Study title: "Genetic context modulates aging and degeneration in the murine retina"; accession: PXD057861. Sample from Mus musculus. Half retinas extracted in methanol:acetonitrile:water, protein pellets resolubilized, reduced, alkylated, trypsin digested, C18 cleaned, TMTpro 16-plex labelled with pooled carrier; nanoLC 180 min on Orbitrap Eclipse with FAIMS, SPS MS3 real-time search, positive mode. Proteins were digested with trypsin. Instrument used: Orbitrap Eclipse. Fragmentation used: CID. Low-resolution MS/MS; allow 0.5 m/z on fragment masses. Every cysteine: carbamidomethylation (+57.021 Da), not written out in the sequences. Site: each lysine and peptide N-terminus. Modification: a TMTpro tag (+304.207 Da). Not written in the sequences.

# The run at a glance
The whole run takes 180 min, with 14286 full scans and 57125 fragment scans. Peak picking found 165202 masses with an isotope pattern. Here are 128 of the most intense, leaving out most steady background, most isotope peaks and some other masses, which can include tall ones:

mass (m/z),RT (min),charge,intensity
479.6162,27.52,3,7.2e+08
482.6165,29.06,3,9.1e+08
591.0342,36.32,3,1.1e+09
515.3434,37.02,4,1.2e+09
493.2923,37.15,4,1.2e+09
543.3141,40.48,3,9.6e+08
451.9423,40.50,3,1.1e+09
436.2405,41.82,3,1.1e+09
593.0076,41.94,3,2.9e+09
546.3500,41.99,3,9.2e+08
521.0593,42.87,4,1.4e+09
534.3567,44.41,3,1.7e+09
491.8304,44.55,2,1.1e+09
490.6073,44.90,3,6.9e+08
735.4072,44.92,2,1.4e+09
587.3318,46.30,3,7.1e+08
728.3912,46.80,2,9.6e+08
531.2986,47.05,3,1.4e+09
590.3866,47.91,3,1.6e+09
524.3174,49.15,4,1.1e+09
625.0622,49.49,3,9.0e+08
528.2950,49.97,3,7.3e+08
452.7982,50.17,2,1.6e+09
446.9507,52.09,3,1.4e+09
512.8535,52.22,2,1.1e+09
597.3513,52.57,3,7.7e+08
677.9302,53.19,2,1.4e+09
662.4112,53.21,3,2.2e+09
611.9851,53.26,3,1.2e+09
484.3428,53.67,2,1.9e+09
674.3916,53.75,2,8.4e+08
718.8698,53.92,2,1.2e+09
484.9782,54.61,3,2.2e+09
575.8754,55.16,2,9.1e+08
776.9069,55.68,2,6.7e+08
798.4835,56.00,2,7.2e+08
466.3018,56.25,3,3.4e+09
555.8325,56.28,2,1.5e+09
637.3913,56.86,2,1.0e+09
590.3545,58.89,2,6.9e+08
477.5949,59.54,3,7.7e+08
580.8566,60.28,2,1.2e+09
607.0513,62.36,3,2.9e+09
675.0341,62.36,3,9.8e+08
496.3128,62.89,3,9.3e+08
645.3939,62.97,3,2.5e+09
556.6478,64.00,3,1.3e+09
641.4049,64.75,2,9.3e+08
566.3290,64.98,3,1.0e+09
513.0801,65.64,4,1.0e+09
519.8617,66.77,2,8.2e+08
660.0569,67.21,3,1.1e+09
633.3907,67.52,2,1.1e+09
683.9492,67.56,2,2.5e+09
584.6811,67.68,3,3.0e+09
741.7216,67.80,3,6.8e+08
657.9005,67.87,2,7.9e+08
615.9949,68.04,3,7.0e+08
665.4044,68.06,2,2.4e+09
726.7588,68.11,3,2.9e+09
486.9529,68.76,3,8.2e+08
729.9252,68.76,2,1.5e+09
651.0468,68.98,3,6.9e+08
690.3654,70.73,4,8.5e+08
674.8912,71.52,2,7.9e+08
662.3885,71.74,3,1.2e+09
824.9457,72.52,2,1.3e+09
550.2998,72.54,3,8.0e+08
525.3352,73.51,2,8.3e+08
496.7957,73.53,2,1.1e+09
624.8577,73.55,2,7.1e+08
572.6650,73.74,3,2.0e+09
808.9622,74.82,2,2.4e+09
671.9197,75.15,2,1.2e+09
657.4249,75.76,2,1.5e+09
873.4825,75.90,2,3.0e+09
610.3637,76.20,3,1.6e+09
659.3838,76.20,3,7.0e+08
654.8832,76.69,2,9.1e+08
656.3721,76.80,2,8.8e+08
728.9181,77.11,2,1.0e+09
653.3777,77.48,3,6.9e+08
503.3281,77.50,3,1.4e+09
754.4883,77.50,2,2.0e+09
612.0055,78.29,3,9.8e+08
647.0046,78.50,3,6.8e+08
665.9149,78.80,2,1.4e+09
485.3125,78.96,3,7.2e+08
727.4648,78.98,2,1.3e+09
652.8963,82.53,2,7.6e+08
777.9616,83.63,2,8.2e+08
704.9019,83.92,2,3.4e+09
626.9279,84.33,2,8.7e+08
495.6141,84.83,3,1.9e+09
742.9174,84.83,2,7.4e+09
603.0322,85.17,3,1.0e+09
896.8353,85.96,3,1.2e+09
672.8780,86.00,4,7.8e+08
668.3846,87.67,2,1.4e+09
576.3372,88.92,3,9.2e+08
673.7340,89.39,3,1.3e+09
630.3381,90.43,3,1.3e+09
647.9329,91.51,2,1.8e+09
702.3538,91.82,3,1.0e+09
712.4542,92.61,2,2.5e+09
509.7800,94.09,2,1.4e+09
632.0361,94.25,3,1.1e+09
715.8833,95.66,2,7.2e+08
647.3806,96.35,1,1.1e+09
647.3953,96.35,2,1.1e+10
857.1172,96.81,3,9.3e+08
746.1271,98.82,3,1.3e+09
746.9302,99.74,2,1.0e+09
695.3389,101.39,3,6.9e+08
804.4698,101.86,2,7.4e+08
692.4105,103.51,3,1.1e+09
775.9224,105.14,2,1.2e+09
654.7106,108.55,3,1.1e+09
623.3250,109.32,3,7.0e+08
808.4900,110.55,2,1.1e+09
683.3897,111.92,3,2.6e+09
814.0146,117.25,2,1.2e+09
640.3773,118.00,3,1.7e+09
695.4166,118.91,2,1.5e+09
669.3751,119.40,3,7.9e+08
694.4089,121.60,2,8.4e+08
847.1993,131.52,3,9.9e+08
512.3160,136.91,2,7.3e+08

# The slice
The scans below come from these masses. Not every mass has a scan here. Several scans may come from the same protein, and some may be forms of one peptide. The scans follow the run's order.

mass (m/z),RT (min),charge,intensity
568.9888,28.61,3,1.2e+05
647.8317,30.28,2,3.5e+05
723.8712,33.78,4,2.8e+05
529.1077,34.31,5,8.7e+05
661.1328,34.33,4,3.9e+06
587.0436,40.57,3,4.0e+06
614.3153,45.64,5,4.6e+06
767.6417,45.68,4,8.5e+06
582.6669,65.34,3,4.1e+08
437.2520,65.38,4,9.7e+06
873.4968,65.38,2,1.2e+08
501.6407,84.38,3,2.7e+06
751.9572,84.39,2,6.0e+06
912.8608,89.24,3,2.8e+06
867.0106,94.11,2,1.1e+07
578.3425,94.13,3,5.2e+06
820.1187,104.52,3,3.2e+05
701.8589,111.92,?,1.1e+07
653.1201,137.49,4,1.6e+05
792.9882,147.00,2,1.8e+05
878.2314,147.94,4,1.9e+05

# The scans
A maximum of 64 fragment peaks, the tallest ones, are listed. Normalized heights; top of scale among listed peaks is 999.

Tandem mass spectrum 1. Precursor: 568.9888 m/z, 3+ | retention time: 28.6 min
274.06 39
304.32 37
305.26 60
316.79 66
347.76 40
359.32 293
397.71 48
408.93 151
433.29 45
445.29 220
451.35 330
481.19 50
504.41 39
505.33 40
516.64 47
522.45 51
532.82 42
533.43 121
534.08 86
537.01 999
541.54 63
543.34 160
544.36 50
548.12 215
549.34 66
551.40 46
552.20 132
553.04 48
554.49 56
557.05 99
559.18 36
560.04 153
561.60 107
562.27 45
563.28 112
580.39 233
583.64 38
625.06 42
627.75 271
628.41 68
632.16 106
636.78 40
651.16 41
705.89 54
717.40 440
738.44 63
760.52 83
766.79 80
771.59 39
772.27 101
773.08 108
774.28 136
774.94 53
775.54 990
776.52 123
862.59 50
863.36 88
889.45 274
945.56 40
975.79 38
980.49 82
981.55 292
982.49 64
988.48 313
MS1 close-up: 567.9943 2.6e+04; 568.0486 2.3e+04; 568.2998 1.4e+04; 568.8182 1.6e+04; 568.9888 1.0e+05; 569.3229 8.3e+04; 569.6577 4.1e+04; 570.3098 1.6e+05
Possible sequences:
- QQAQEVHEK, probability 99%
Protein: Triosephosphate isomerase (Tpi1, P17751)
What each peak is: 537.01 is y6(2+) | 717.40 is y3 | 451.35 is y1 | 988.48 is b6 | 359.32 is y3(2+) | 889.45 is b5 | 627.75 is b8(2+) or y8-18(2+) | 580.39 is y2 | 445.29 is b5(2+) | 543.34 is b2-18 | 408.93 is y4(2+) | 760.52 is b4 | 636.78 is y8(2+) | 945.56 is y5

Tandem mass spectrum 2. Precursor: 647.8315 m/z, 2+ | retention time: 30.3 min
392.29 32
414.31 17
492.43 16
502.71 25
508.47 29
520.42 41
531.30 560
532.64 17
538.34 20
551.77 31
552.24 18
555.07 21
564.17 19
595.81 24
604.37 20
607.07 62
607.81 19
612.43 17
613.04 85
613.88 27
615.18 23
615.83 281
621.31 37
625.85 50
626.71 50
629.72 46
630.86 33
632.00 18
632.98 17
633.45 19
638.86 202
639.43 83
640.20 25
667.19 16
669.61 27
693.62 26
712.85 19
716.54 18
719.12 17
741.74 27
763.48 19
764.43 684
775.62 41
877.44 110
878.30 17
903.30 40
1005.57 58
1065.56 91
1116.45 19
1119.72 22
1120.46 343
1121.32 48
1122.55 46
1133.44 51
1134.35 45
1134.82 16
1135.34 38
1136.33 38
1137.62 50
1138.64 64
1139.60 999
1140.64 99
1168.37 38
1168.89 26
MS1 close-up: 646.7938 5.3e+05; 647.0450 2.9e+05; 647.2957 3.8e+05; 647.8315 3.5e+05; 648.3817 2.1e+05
Possible sequences:
- SQEDLQDR, probability 98%
Protein: Transcription elongation factor A protein-like 5 (Tceal5, Q8CCT4) (or a close relative)
What each peak is: 764.43 is b4 | 531.30 is y4 | 1120.46 is b7 | 638.86 is parent-18(2+) | 877.44 is b5 | 1005.57 is b6 | 1121.32 is b7 isotope | 520.42 is b2 | 903.30 is y7 | 621.31 is a3 | 392.29 is b1 | 878.30 is b5 isotope

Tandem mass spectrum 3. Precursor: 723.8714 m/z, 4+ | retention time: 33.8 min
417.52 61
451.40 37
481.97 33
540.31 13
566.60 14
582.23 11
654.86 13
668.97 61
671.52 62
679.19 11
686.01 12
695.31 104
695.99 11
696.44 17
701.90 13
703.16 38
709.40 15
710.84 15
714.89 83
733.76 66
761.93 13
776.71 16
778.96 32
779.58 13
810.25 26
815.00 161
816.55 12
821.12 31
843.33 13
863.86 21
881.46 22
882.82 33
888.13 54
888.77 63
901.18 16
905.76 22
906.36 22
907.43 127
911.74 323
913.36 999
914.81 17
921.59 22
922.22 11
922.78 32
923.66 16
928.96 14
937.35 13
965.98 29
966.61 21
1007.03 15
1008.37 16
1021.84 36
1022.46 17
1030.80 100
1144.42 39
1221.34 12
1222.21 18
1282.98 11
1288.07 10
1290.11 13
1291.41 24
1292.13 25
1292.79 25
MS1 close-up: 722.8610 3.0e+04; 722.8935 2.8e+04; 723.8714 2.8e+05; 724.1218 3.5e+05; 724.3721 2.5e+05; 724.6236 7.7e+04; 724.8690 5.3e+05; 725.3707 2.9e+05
Possible sequences:
- GRAEDEGSTEEGGKADEDK, probability 99%
Protein: Transcription elongation factor A protein-like 5 (Tceal5, Q8CCT4)
What each peak is: 815.00 is b18(3+) | 695.31 is y3 | 1030.80 is y14(2+) | 714.89 is y8(2+) | 668.97 is b10(2+) | 451.40 is y1 | 481.97 is b6(2+) | 778.96 is y9(2+) | 965.98 is y13(2+) | 810.25 is y4 | 881.46 is y5

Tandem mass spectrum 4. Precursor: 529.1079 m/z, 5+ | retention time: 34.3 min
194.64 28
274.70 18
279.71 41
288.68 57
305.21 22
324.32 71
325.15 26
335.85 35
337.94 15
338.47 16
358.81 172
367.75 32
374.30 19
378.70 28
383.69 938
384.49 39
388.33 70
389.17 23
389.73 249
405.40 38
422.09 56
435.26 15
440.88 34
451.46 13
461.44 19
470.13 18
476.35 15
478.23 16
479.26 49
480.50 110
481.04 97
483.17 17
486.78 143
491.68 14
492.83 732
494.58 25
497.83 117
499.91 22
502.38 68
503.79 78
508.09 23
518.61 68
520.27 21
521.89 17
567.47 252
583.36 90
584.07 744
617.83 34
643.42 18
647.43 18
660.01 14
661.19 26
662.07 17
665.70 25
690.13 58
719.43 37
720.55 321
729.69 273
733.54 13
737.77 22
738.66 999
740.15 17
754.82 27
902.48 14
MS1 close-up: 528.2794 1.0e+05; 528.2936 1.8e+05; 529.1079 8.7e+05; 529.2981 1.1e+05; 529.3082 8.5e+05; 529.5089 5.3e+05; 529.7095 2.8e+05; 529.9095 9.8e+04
Possible sequences:
- SSPASKPGSTPSRPSSAK, probability 99%
Protein: Microtubule-associated protein RP/EB family member 2 (Mapre2, Q8R001)
What each peak is: 738.66 is y12(2+) | 584.07 is b6(2+) | 492.83 is y12(3+) | 729.69 is y12-18(2+) | 567.47 is y8(2+) | 486.78 is y12-18(3+) | 690.13 is y11(2+) | 479.26 is b2 | 617.83 is y9(2+) | 305.21 is y3(2+)

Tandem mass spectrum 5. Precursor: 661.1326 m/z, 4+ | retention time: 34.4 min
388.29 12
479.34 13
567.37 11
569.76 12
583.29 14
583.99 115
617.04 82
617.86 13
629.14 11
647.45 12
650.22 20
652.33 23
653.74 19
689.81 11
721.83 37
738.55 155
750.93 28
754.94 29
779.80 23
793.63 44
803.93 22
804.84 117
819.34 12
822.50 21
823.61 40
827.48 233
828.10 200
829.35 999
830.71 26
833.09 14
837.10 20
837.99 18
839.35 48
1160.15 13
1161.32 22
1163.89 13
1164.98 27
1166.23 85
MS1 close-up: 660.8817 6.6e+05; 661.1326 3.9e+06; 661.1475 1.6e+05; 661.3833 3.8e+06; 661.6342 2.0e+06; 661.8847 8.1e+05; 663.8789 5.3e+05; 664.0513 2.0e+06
Possible sequences:
- SSPASKPGSTPSRPSSAK, probability 99%
Protein: Microtubule-associated protein RP/EB family member 2 (Mapre2, Q8R001)
What each peak is: 738.55 is y12(2+) | 583.99 is b6(2+) | 617.04 is b13(3+) | 793.63 is y5 | 721.83 is y16(3+) | 754.94 is b10(2+) | 750.93 is y17(3+) | 803.93 is b11(2+)

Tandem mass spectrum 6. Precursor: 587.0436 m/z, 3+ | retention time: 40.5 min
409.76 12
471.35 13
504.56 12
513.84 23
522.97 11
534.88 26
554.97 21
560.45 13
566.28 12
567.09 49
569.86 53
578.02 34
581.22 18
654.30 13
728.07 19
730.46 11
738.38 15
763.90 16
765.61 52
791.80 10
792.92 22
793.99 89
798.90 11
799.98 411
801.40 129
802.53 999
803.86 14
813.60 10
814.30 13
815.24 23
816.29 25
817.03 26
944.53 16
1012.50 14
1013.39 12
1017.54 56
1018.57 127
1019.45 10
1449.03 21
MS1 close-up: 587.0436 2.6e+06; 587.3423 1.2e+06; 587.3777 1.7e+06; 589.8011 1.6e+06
Possible sequences:
- FGKPNKR, probability 90%
Protein: Hepatoma-derived growth factor (Hdgf, P51859)
What each peak is: 801.40 is y4-17 | 792.92 is b6(2+)

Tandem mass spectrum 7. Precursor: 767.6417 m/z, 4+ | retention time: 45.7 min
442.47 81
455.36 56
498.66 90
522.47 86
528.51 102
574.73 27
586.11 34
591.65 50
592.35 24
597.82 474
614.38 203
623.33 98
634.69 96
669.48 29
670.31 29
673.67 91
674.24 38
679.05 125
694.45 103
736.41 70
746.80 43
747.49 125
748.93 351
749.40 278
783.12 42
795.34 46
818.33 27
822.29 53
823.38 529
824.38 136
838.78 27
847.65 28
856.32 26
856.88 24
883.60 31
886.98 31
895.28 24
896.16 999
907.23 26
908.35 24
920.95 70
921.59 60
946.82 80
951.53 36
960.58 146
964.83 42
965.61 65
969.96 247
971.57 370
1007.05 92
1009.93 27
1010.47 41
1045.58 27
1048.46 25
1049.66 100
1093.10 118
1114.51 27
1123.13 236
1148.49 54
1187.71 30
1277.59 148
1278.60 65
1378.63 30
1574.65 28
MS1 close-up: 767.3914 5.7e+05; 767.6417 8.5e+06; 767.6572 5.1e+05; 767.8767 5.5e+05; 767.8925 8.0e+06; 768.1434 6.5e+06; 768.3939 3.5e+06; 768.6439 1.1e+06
Possible sequences:
- SCAAEPEVEPEAHEGDGDKK, probability 99%
Protein: Hepatoma-derived growth factor (Hdgf, P51859)
What each peak is: 896.16 is y11(2+) | 823.38 is b5 | 597.82 is y11(3+) | 748.93 is y15(3+) | 1123.13 is y15(2+) | 614.38 is y6(2+) | 1277.59 is b9 | 960.58 is y12(2+) | 824.38 is b5 isotope | 679.05 is y7(2+) or b10-18(2+) | 747.49 is y8(2+) | 1093.10 is b18(2+) | 694.45 is b4 | 528.51 is y4(2+) | 623.33 is b3 | 1007.05 is b16(2+) | 673.67 is y13(3+) | 442.47 is y2(2+) | 920.95 is b14(2+) | 1278.60 is b9 isotope | 1148.49 is b8 | 783.12 is y9(2+) | 951.53 is y12-18(2+) | 883.60 is y2 | 1187.71 is y16(2+) | 1574.65 is b12 | 856.32 is b13(2+)

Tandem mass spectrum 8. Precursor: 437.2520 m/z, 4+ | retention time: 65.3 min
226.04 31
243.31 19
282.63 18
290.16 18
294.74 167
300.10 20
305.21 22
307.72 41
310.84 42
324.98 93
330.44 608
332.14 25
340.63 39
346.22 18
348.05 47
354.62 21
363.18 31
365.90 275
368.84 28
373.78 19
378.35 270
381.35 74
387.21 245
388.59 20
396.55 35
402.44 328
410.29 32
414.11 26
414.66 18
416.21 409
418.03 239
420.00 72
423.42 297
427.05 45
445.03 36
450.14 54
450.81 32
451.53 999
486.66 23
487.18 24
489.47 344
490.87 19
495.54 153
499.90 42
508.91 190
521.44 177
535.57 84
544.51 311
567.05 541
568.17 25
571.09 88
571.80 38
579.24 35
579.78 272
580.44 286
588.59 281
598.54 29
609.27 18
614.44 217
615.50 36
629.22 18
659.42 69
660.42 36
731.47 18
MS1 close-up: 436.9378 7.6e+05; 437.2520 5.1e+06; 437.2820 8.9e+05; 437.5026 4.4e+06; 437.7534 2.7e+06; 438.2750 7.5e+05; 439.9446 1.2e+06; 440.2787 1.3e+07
Possible sequences:
- IAVAAQNCYK, probability 99%
Protein: Triosephosphate isomerase (Tpi1, P17751)
What each peak is: 451.53 is y1 | 330.44 is b4(2+) | 567.05 is b8(2+) | 489.47 is b2 | 544.51 is y6(2+) | 588.59 is b3 | 365.90 is b5(2+) | 579.78 is y7(2+) | 614.44 is y2 | 508.91 is y5(2+) | 659.42 is b4 | 615.50 is y2 isotope | 660.42 is b4 isotope

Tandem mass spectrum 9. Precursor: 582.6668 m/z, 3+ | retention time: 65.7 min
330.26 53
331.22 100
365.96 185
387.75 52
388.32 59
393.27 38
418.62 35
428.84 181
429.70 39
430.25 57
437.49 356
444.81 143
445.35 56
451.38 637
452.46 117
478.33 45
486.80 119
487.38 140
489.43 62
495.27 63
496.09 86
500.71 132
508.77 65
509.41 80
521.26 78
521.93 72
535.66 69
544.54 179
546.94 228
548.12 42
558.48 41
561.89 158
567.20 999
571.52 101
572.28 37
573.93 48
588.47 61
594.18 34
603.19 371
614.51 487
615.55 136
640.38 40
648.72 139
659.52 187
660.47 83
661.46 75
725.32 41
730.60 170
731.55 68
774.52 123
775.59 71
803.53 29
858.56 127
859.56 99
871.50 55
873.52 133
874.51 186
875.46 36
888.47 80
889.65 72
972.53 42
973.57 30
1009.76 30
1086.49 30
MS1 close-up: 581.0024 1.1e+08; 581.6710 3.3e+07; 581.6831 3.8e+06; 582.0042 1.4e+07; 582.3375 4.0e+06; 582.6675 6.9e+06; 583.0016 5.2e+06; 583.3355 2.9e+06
The same neutral mass as scan 8, in a different charge state and at about the same time. Recurring here: that scan's b3, b4, b5(2+), b8(2+), y1, y2, y5(2+) and y6(2+).
Possible sequences:
- IAVAAQNCYK, probability 99%
Protein: Triosephosphate isomerase (Tpi1, P17751)
What each peak is: 567.20 is b8(2+) | 451.38 is y1 | 614.51 is y2 | 659.52 is b4 | 365.96 is b5(2+) | 544.54 is y6(2+) | 730.60 is b5 | 444.81 is y4(2+) | 648.72 is b9(2+) | 615.55 is y2 isotope | 858.56 is b6 | 774.52 is y3 | 486.80 is b7(2+) | 452.46 is y1 isotope | 660.47 is b4 isotope | 888.47 is y4 | 775.59 is y3 isotope | 731.55 is b5 isotope | 508.77 is y5(2+) | 489.43 is b2 | 588.47 is b3 | 871.50 is y4-17 | 387.75 is y3(2+)

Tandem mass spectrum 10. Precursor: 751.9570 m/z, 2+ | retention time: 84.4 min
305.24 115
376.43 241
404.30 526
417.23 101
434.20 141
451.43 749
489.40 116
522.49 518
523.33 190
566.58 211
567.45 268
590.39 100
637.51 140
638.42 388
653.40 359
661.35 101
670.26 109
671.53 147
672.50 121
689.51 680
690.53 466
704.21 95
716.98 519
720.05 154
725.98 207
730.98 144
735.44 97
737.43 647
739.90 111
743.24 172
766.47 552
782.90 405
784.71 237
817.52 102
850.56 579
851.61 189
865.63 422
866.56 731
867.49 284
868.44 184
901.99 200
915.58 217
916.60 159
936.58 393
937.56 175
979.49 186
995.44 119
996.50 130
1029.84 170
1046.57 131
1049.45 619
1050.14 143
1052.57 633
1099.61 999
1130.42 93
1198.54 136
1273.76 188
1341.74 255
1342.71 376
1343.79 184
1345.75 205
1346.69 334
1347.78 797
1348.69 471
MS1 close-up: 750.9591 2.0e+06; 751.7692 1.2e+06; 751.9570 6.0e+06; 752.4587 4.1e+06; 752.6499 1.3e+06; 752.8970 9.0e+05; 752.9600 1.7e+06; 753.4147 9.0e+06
Possible sequences:
- VYAVLSDK, probability 99%
Protein: DnaJ homolog subfamily C member 9 (Dnajc9, Q91WN1)
What each peak is: 1099.61 is y7 | 451.43 is y1 | 737.43 is b4 | 1052.57 is b7 | 850.56 is b5 | 766.47 is y4 | 404.30 is b1 | 865.63 is y5 | 936.58 is y6 | 638.42 is b3 | 653.40 is y3 | 567.45 is b2 | 376.43 is a1 | 851.61 is b5 isotope | 743.24 is parent-18(2+)

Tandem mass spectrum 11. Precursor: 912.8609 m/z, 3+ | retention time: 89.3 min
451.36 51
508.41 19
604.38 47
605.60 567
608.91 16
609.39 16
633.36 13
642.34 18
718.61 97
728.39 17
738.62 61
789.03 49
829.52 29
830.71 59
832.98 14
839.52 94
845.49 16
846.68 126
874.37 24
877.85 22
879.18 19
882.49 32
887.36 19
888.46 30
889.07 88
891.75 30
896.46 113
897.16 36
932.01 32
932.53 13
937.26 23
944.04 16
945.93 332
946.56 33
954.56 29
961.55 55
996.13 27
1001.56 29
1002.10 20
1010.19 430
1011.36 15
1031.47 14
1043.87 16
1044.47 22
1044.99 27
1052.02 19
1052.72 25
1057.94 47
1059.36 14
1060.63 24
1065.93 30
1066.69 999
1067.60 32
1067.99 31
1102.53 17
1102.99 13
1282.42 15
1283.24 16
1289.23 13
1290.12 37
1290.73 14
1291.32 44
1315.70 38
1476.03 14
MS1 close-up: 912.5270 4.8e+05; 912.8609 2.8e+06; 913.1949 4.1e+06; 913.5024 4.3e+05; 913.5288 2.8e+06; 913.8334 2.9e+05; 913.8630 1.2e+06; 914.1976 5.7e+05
Possible sequences:
- KFFAGGVCTTNVQIPGK, probability 99%
Protein: Retinol dehydrogenase 12 (Rdh12, Q8BYK4)
What each peak is: 1066.69 is b14(2+) | 605.60 is y3 | 1010.19 is b13(2+) | 945.93 is y6 or b12(2+) | 846.68 is y5 | 896.46 is b11(2+) | 718.61 is y4 | 839.52 is b10(2+) | 738.62 is b8(2+) | 830.71 is b10-18(2+) | 451.36 is y1 | 789.03 is b9(2+) | 937.26 is b12-18(2+)

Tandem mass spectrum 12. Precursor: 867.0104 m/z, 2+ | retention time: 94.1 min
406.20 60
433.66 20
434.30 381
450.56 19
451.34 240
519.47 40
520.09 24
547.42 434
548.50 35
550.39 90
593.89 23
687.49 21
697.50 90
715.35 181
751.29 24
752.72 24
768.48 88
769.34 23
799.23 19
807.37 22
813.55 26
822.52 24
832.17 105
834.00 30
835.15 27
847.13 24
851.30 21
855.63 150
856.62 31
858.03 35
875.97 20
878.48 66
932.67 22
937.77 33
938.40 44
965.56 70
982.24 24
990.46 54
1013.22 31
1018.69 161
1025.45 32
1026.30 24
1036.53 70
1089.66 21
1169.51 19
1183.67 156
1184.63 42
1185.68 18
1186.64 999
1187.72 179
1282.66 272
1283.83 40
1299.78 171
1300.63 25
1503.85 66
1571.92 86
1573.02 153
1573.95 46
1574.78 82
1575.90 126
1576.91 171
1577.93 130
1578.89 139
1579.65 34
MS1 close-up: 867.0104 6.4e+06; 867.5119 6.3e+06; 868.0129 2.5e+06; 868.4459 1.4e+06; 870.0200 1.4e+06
Possible sequences:
- EIPAYSAFVK, probability 99%
Protein: DnaJ homolog subfamily C member 9 (Dnajc9, Q91WN1)
What each peak is: 1186.64 is y8 | 547.42 is b2 | 434.30 is b1 | 1282.66 is b9 | 451.34 is y1 | 715.35 is b4 | 1187.72 is y8 isotope | 1299.78 is y9 | 1018.69 is y6 | 1183.67 is b8 | 855.63 is y5 | 550.39 is y2 | 697.50 is y3 | 768.48 is y4 | 965.56 is b6 | 1036.53 is b7 | 878.48 is b5 | 406.20 is a1 | 1184.63 is b8 isotope | 519.47 is a2 | 1283.83 is b9 isotope | 858.03 is parent-18(2+) | 548.50 is b2 isotope | 856.62 is y5 isotope | 1300.63 is y9 isotope | 769.34 is y4 isotope | 593.89 is y8(2+) | 1089.66 is y7 | 687.49 is a4

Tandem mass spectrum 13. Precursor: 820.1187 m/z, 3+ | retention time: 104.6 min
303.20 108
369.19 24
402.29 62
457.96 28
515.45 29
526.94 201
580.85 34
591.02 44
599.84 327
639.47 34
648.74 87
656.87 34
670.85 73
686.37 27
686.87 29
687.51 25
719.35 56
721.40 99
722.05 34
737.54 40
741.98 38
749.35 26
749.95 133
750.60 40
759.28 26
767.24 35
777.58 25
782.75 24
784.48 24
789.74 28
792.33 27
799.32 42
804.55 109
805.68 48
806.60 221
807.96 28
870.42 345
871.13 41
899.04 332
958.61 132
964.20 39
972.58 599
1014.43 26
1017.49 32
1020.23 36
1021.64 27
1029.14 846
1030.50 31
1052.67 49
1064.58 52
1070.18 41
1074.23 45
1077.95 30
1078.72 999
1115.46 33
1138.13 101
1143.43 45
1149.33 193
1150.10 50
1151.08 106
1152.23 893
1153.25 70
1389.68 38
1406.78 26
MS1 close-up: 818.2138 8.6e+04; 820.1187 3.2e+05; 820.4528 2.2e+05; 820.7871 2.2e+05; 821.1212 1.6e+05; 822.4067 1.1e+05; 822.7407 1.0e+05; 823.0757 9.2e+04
Possible sequences:
- KLSDQCTGLQGFLVFH, probability 99%
Protein: Tubulin alpha-4A chain (Tuba4a, P68368)
What each peak is: 1078.72 is b14(2+) | 1152.23 is b15(2+) | 1029.14 is b13(2+) | 972.58 is b12(2+) | 870.42 is b10(2+) | 899.04 is b11(2+) | 806.60 is b9(2+) | 526.94 is b4(2+) | 749.95 is b8(2+) | 303.20 is y2 | 721.40 is b7(2+) | 402.29 is y3 | 719.35 is y6 | 1052.67 is b4 | 591.02 is b5(2+) | 737.54 is b1 | 1017.49 is y9 | 515.45 is y4 | 1406.78 is y12

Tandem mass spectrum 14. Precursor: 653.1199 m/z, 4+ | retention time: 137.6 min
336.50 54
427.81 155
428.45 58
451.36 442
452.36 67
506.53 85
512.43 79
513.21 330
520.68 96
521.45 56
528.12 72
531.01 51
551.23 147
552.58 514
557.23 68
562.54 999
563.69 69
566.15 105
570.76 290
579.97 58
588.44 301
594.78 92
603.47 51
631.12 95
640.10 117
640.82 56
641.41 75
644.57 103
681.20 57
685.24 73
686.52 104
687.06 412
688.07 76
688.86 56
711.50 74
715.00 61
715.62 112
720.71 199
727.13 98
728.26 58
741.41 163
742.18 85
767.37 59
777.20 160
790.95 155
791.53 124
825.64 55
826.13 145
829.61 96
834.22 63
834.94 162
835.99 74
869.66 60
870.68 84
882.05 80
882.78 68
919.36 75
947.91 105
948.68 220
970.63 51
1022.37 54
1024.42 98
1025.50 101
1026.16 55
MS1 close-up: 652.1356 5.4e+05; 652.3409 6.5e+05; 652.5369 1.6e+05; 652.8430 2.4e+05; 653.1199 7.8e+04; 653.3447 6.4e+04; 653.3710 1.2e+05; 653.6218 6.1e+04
Possible sequences:
- HDIIAWVNDIVSLNYTK, probability 99%
Protein: Microtubule-associated protein RP/EB family member 2 (Mapre2, Q8R001)
What each peak is: 552.58 is y2 | 451.36 is y1 | 570.76 is b7(2+) | 741.41 is b10(2+) | 834.94 is b12(2+) | 790.95 is b11(2+) | 427.81 is b5(2+) | 715.62 is y3 | 829.61 is y4 | 685.24 is b9(2+) | 452.36 is y1 isotope | 970.63 is y14(2+)

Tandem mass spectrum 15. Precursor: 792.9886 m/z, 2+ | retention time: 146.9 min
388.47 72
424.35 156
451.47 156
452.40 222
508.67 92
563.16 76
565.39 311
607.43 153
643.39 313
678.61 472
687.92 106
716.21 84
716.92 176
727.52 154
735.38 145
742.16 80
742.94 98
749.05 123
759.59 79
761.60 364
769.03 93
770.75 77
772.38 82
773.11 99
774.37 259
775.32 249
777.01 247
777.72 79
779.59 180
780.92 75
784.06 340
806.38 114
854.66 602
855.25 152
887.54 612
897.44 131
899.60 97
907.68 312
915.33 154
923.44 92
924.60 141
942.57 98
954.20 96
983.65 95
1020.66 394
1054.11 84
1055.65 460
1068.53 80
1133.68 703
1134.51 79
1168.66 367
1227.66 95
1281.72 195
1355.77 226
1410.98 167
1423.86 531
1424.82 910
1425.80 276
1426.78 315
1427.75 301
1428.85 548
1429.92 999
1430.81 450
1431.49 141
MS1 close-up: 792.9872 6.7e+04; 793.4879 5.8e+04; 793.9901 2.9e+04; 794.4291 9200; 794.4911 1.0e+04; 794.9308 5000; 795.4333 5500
Possible sequences:
- FLLTYLLLER, probability 99%
Protein: Retinol dehydrogenase 12 (Rdh12, Q8BYK4)
What each peak is: 1133.68 is y9 | 678.61 is b3 | 1055.65 is b6 | 1020.66 is y8 | 1168.66 is b7 | 761.60 is b4-18 | 784.06 is parent-18(2+) | 643.39 is y5 | 907.68 is y7 | 565.39 is b2 | 452.40 is b1 | 1281.72 is b8 | 779.59 is b4 | 1410.98 is b9 | 424.35 is a1 | 924.60 is b5-18 | 806.38 is y6 | 942.57 is b5 | 1134.51 is y9 isotope

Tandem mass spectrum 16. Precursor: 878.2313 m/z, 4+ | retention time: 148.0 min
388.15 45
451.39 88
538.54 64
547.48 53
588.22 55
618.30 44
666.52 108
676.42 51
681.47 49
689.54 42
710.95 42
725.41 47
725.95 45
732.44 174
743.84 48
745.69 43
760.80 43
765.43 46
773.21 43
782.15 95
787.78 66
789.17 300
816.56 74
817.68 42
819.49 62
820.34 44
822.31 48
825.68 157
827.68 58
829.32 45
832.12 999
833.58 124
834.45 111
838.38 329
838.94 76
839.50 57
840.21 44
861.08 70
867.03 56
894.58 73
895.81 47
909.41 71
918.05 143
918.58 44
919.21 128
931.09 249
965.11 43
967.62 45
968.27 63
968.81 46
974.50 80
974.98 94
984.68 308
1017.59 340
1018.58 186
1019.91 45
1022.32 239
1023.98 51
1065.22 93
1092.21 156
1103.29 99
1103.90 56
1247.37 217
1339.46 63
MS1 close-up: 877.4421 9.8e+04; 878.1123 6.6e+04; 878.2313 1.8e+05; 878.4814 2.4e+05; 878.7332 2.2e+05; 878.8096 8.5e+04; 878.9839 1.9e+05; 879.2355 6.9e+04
Possible sequences:
- ELASQPDVDGFLVGGASLKPEFVDIINA, probability 90%
Protein: Triosephosphate isomerase (Tpi1, P17751)
What each peak is: 1017.59 is y9 | 838.38 is b13(2+) | 789.17 is b12(2+) | 931.09 is b16(2+) | 1022.32 is b18-18(2+) | 1247.37 is b19(2+) | 1018.58 is y9 isotope | 732.44 is b11(2+) | 825.68 is y12(2+) | 918.05 is y15(2+) | 833.58 is b5 | 782.15 is y11(2+) | 974.98 is b17(2+) | 1339.46 is y23(2+) | 867.03 is b14(2+) | 547.48 is b2 | 967.62 is y16(2+) | 618.30 is b3

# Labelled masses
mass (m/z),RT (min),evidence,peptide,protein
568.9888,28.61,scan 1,QQAQEVHEK,Tpi1
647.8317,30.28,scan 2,SQEDLQDR,Tceal5 (or a close relative)
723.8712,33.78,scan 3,GRAEDEGSTEEGGKADEDK,Tceal5
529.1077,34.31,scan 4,SSPASKPGSTPSRPSSAK,Mapre2
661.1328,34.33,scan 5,SSPASKPGSTPSRPSSAK,Mapre2
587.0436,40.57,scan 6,FGKPNKR,Hdgf
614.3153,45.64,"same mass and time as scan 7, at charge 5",SCAAEPEVEPEAHEGDGDKK,Hdgf
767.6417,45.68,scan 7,SCAAEPEVEPEAHEGDGDKK,Hdgf
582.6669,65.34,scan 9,IAVAAQNCYK,Tpi1
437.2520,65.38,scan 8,IAVAAQNCYK,Tpi1
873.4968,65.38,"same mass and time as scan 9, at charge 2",IAVAAQNCYK,Tpi1
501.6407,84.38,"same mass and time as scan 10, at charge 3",VYAVLSDK,Dnajc9
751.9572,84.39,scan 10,VYAVLSDK,Dnajc9
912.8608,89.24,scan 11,KFFAGGVCTTNVQIPGK,Rdh12
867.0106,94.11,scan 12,EIPAYSAFVK,Dnajc9
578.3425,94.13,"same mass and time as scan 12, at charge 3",EIPAYSAFVK,Dnajc9
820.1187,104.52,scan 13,KLSDQCTGLQGFLVFH,Tuba4a
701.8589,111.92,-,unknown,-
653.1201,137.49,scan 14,HDIIAWVNDIVSLNYTK,Mapre2
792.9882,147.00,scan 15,FLLTYLLLER,Rdh12
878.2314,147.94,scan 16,ELASQPDVDGFLVGGASLKPEFVDIINA,Tpi1

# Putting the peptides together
- Scans 1, 8, 9 and 16: 3 peptides of Triosephosphate isomerase (Tpi1, P17751). These scans cover residues 60-69, 180-188 and 220-247 of its 249 residues.
- Scans 2 and 3: 2 peptides of Transcription elongation factor A protein-like 5 (Tceal5, Q8CCT4). These scans cover residues 16-34 and 124-131 of its 200 residues. 1 of the peptides could also come from a close relative.
- Scans 4, 5 and 14: 2 peptides of Microtubule-associated protein RP/EB family member 2 (Mapre2, Q8R001). These scans cover residues 60-76 and 207-224 of its 326 residues.
- Scans 6 and 7: 2 peptides of Hepatoma-derived growth factor (Hdgf, P51859). These scans cover residues 73-79 and 107-126 of its 237 residues.
- Scans 10 and 12: 2 peptides of DnaJ homolog subfamily C member 9 (Dnajc9, Q91WN1). These scans cover residues 65-72 and 171-180 of its 259 residues.
- Scans 11 and 15: 2 peptides of Retinol dehydrogenase 12 (Rdh12, Q8BYK4). These scans cover residues 24-40 and 152-161 of its 316 residues.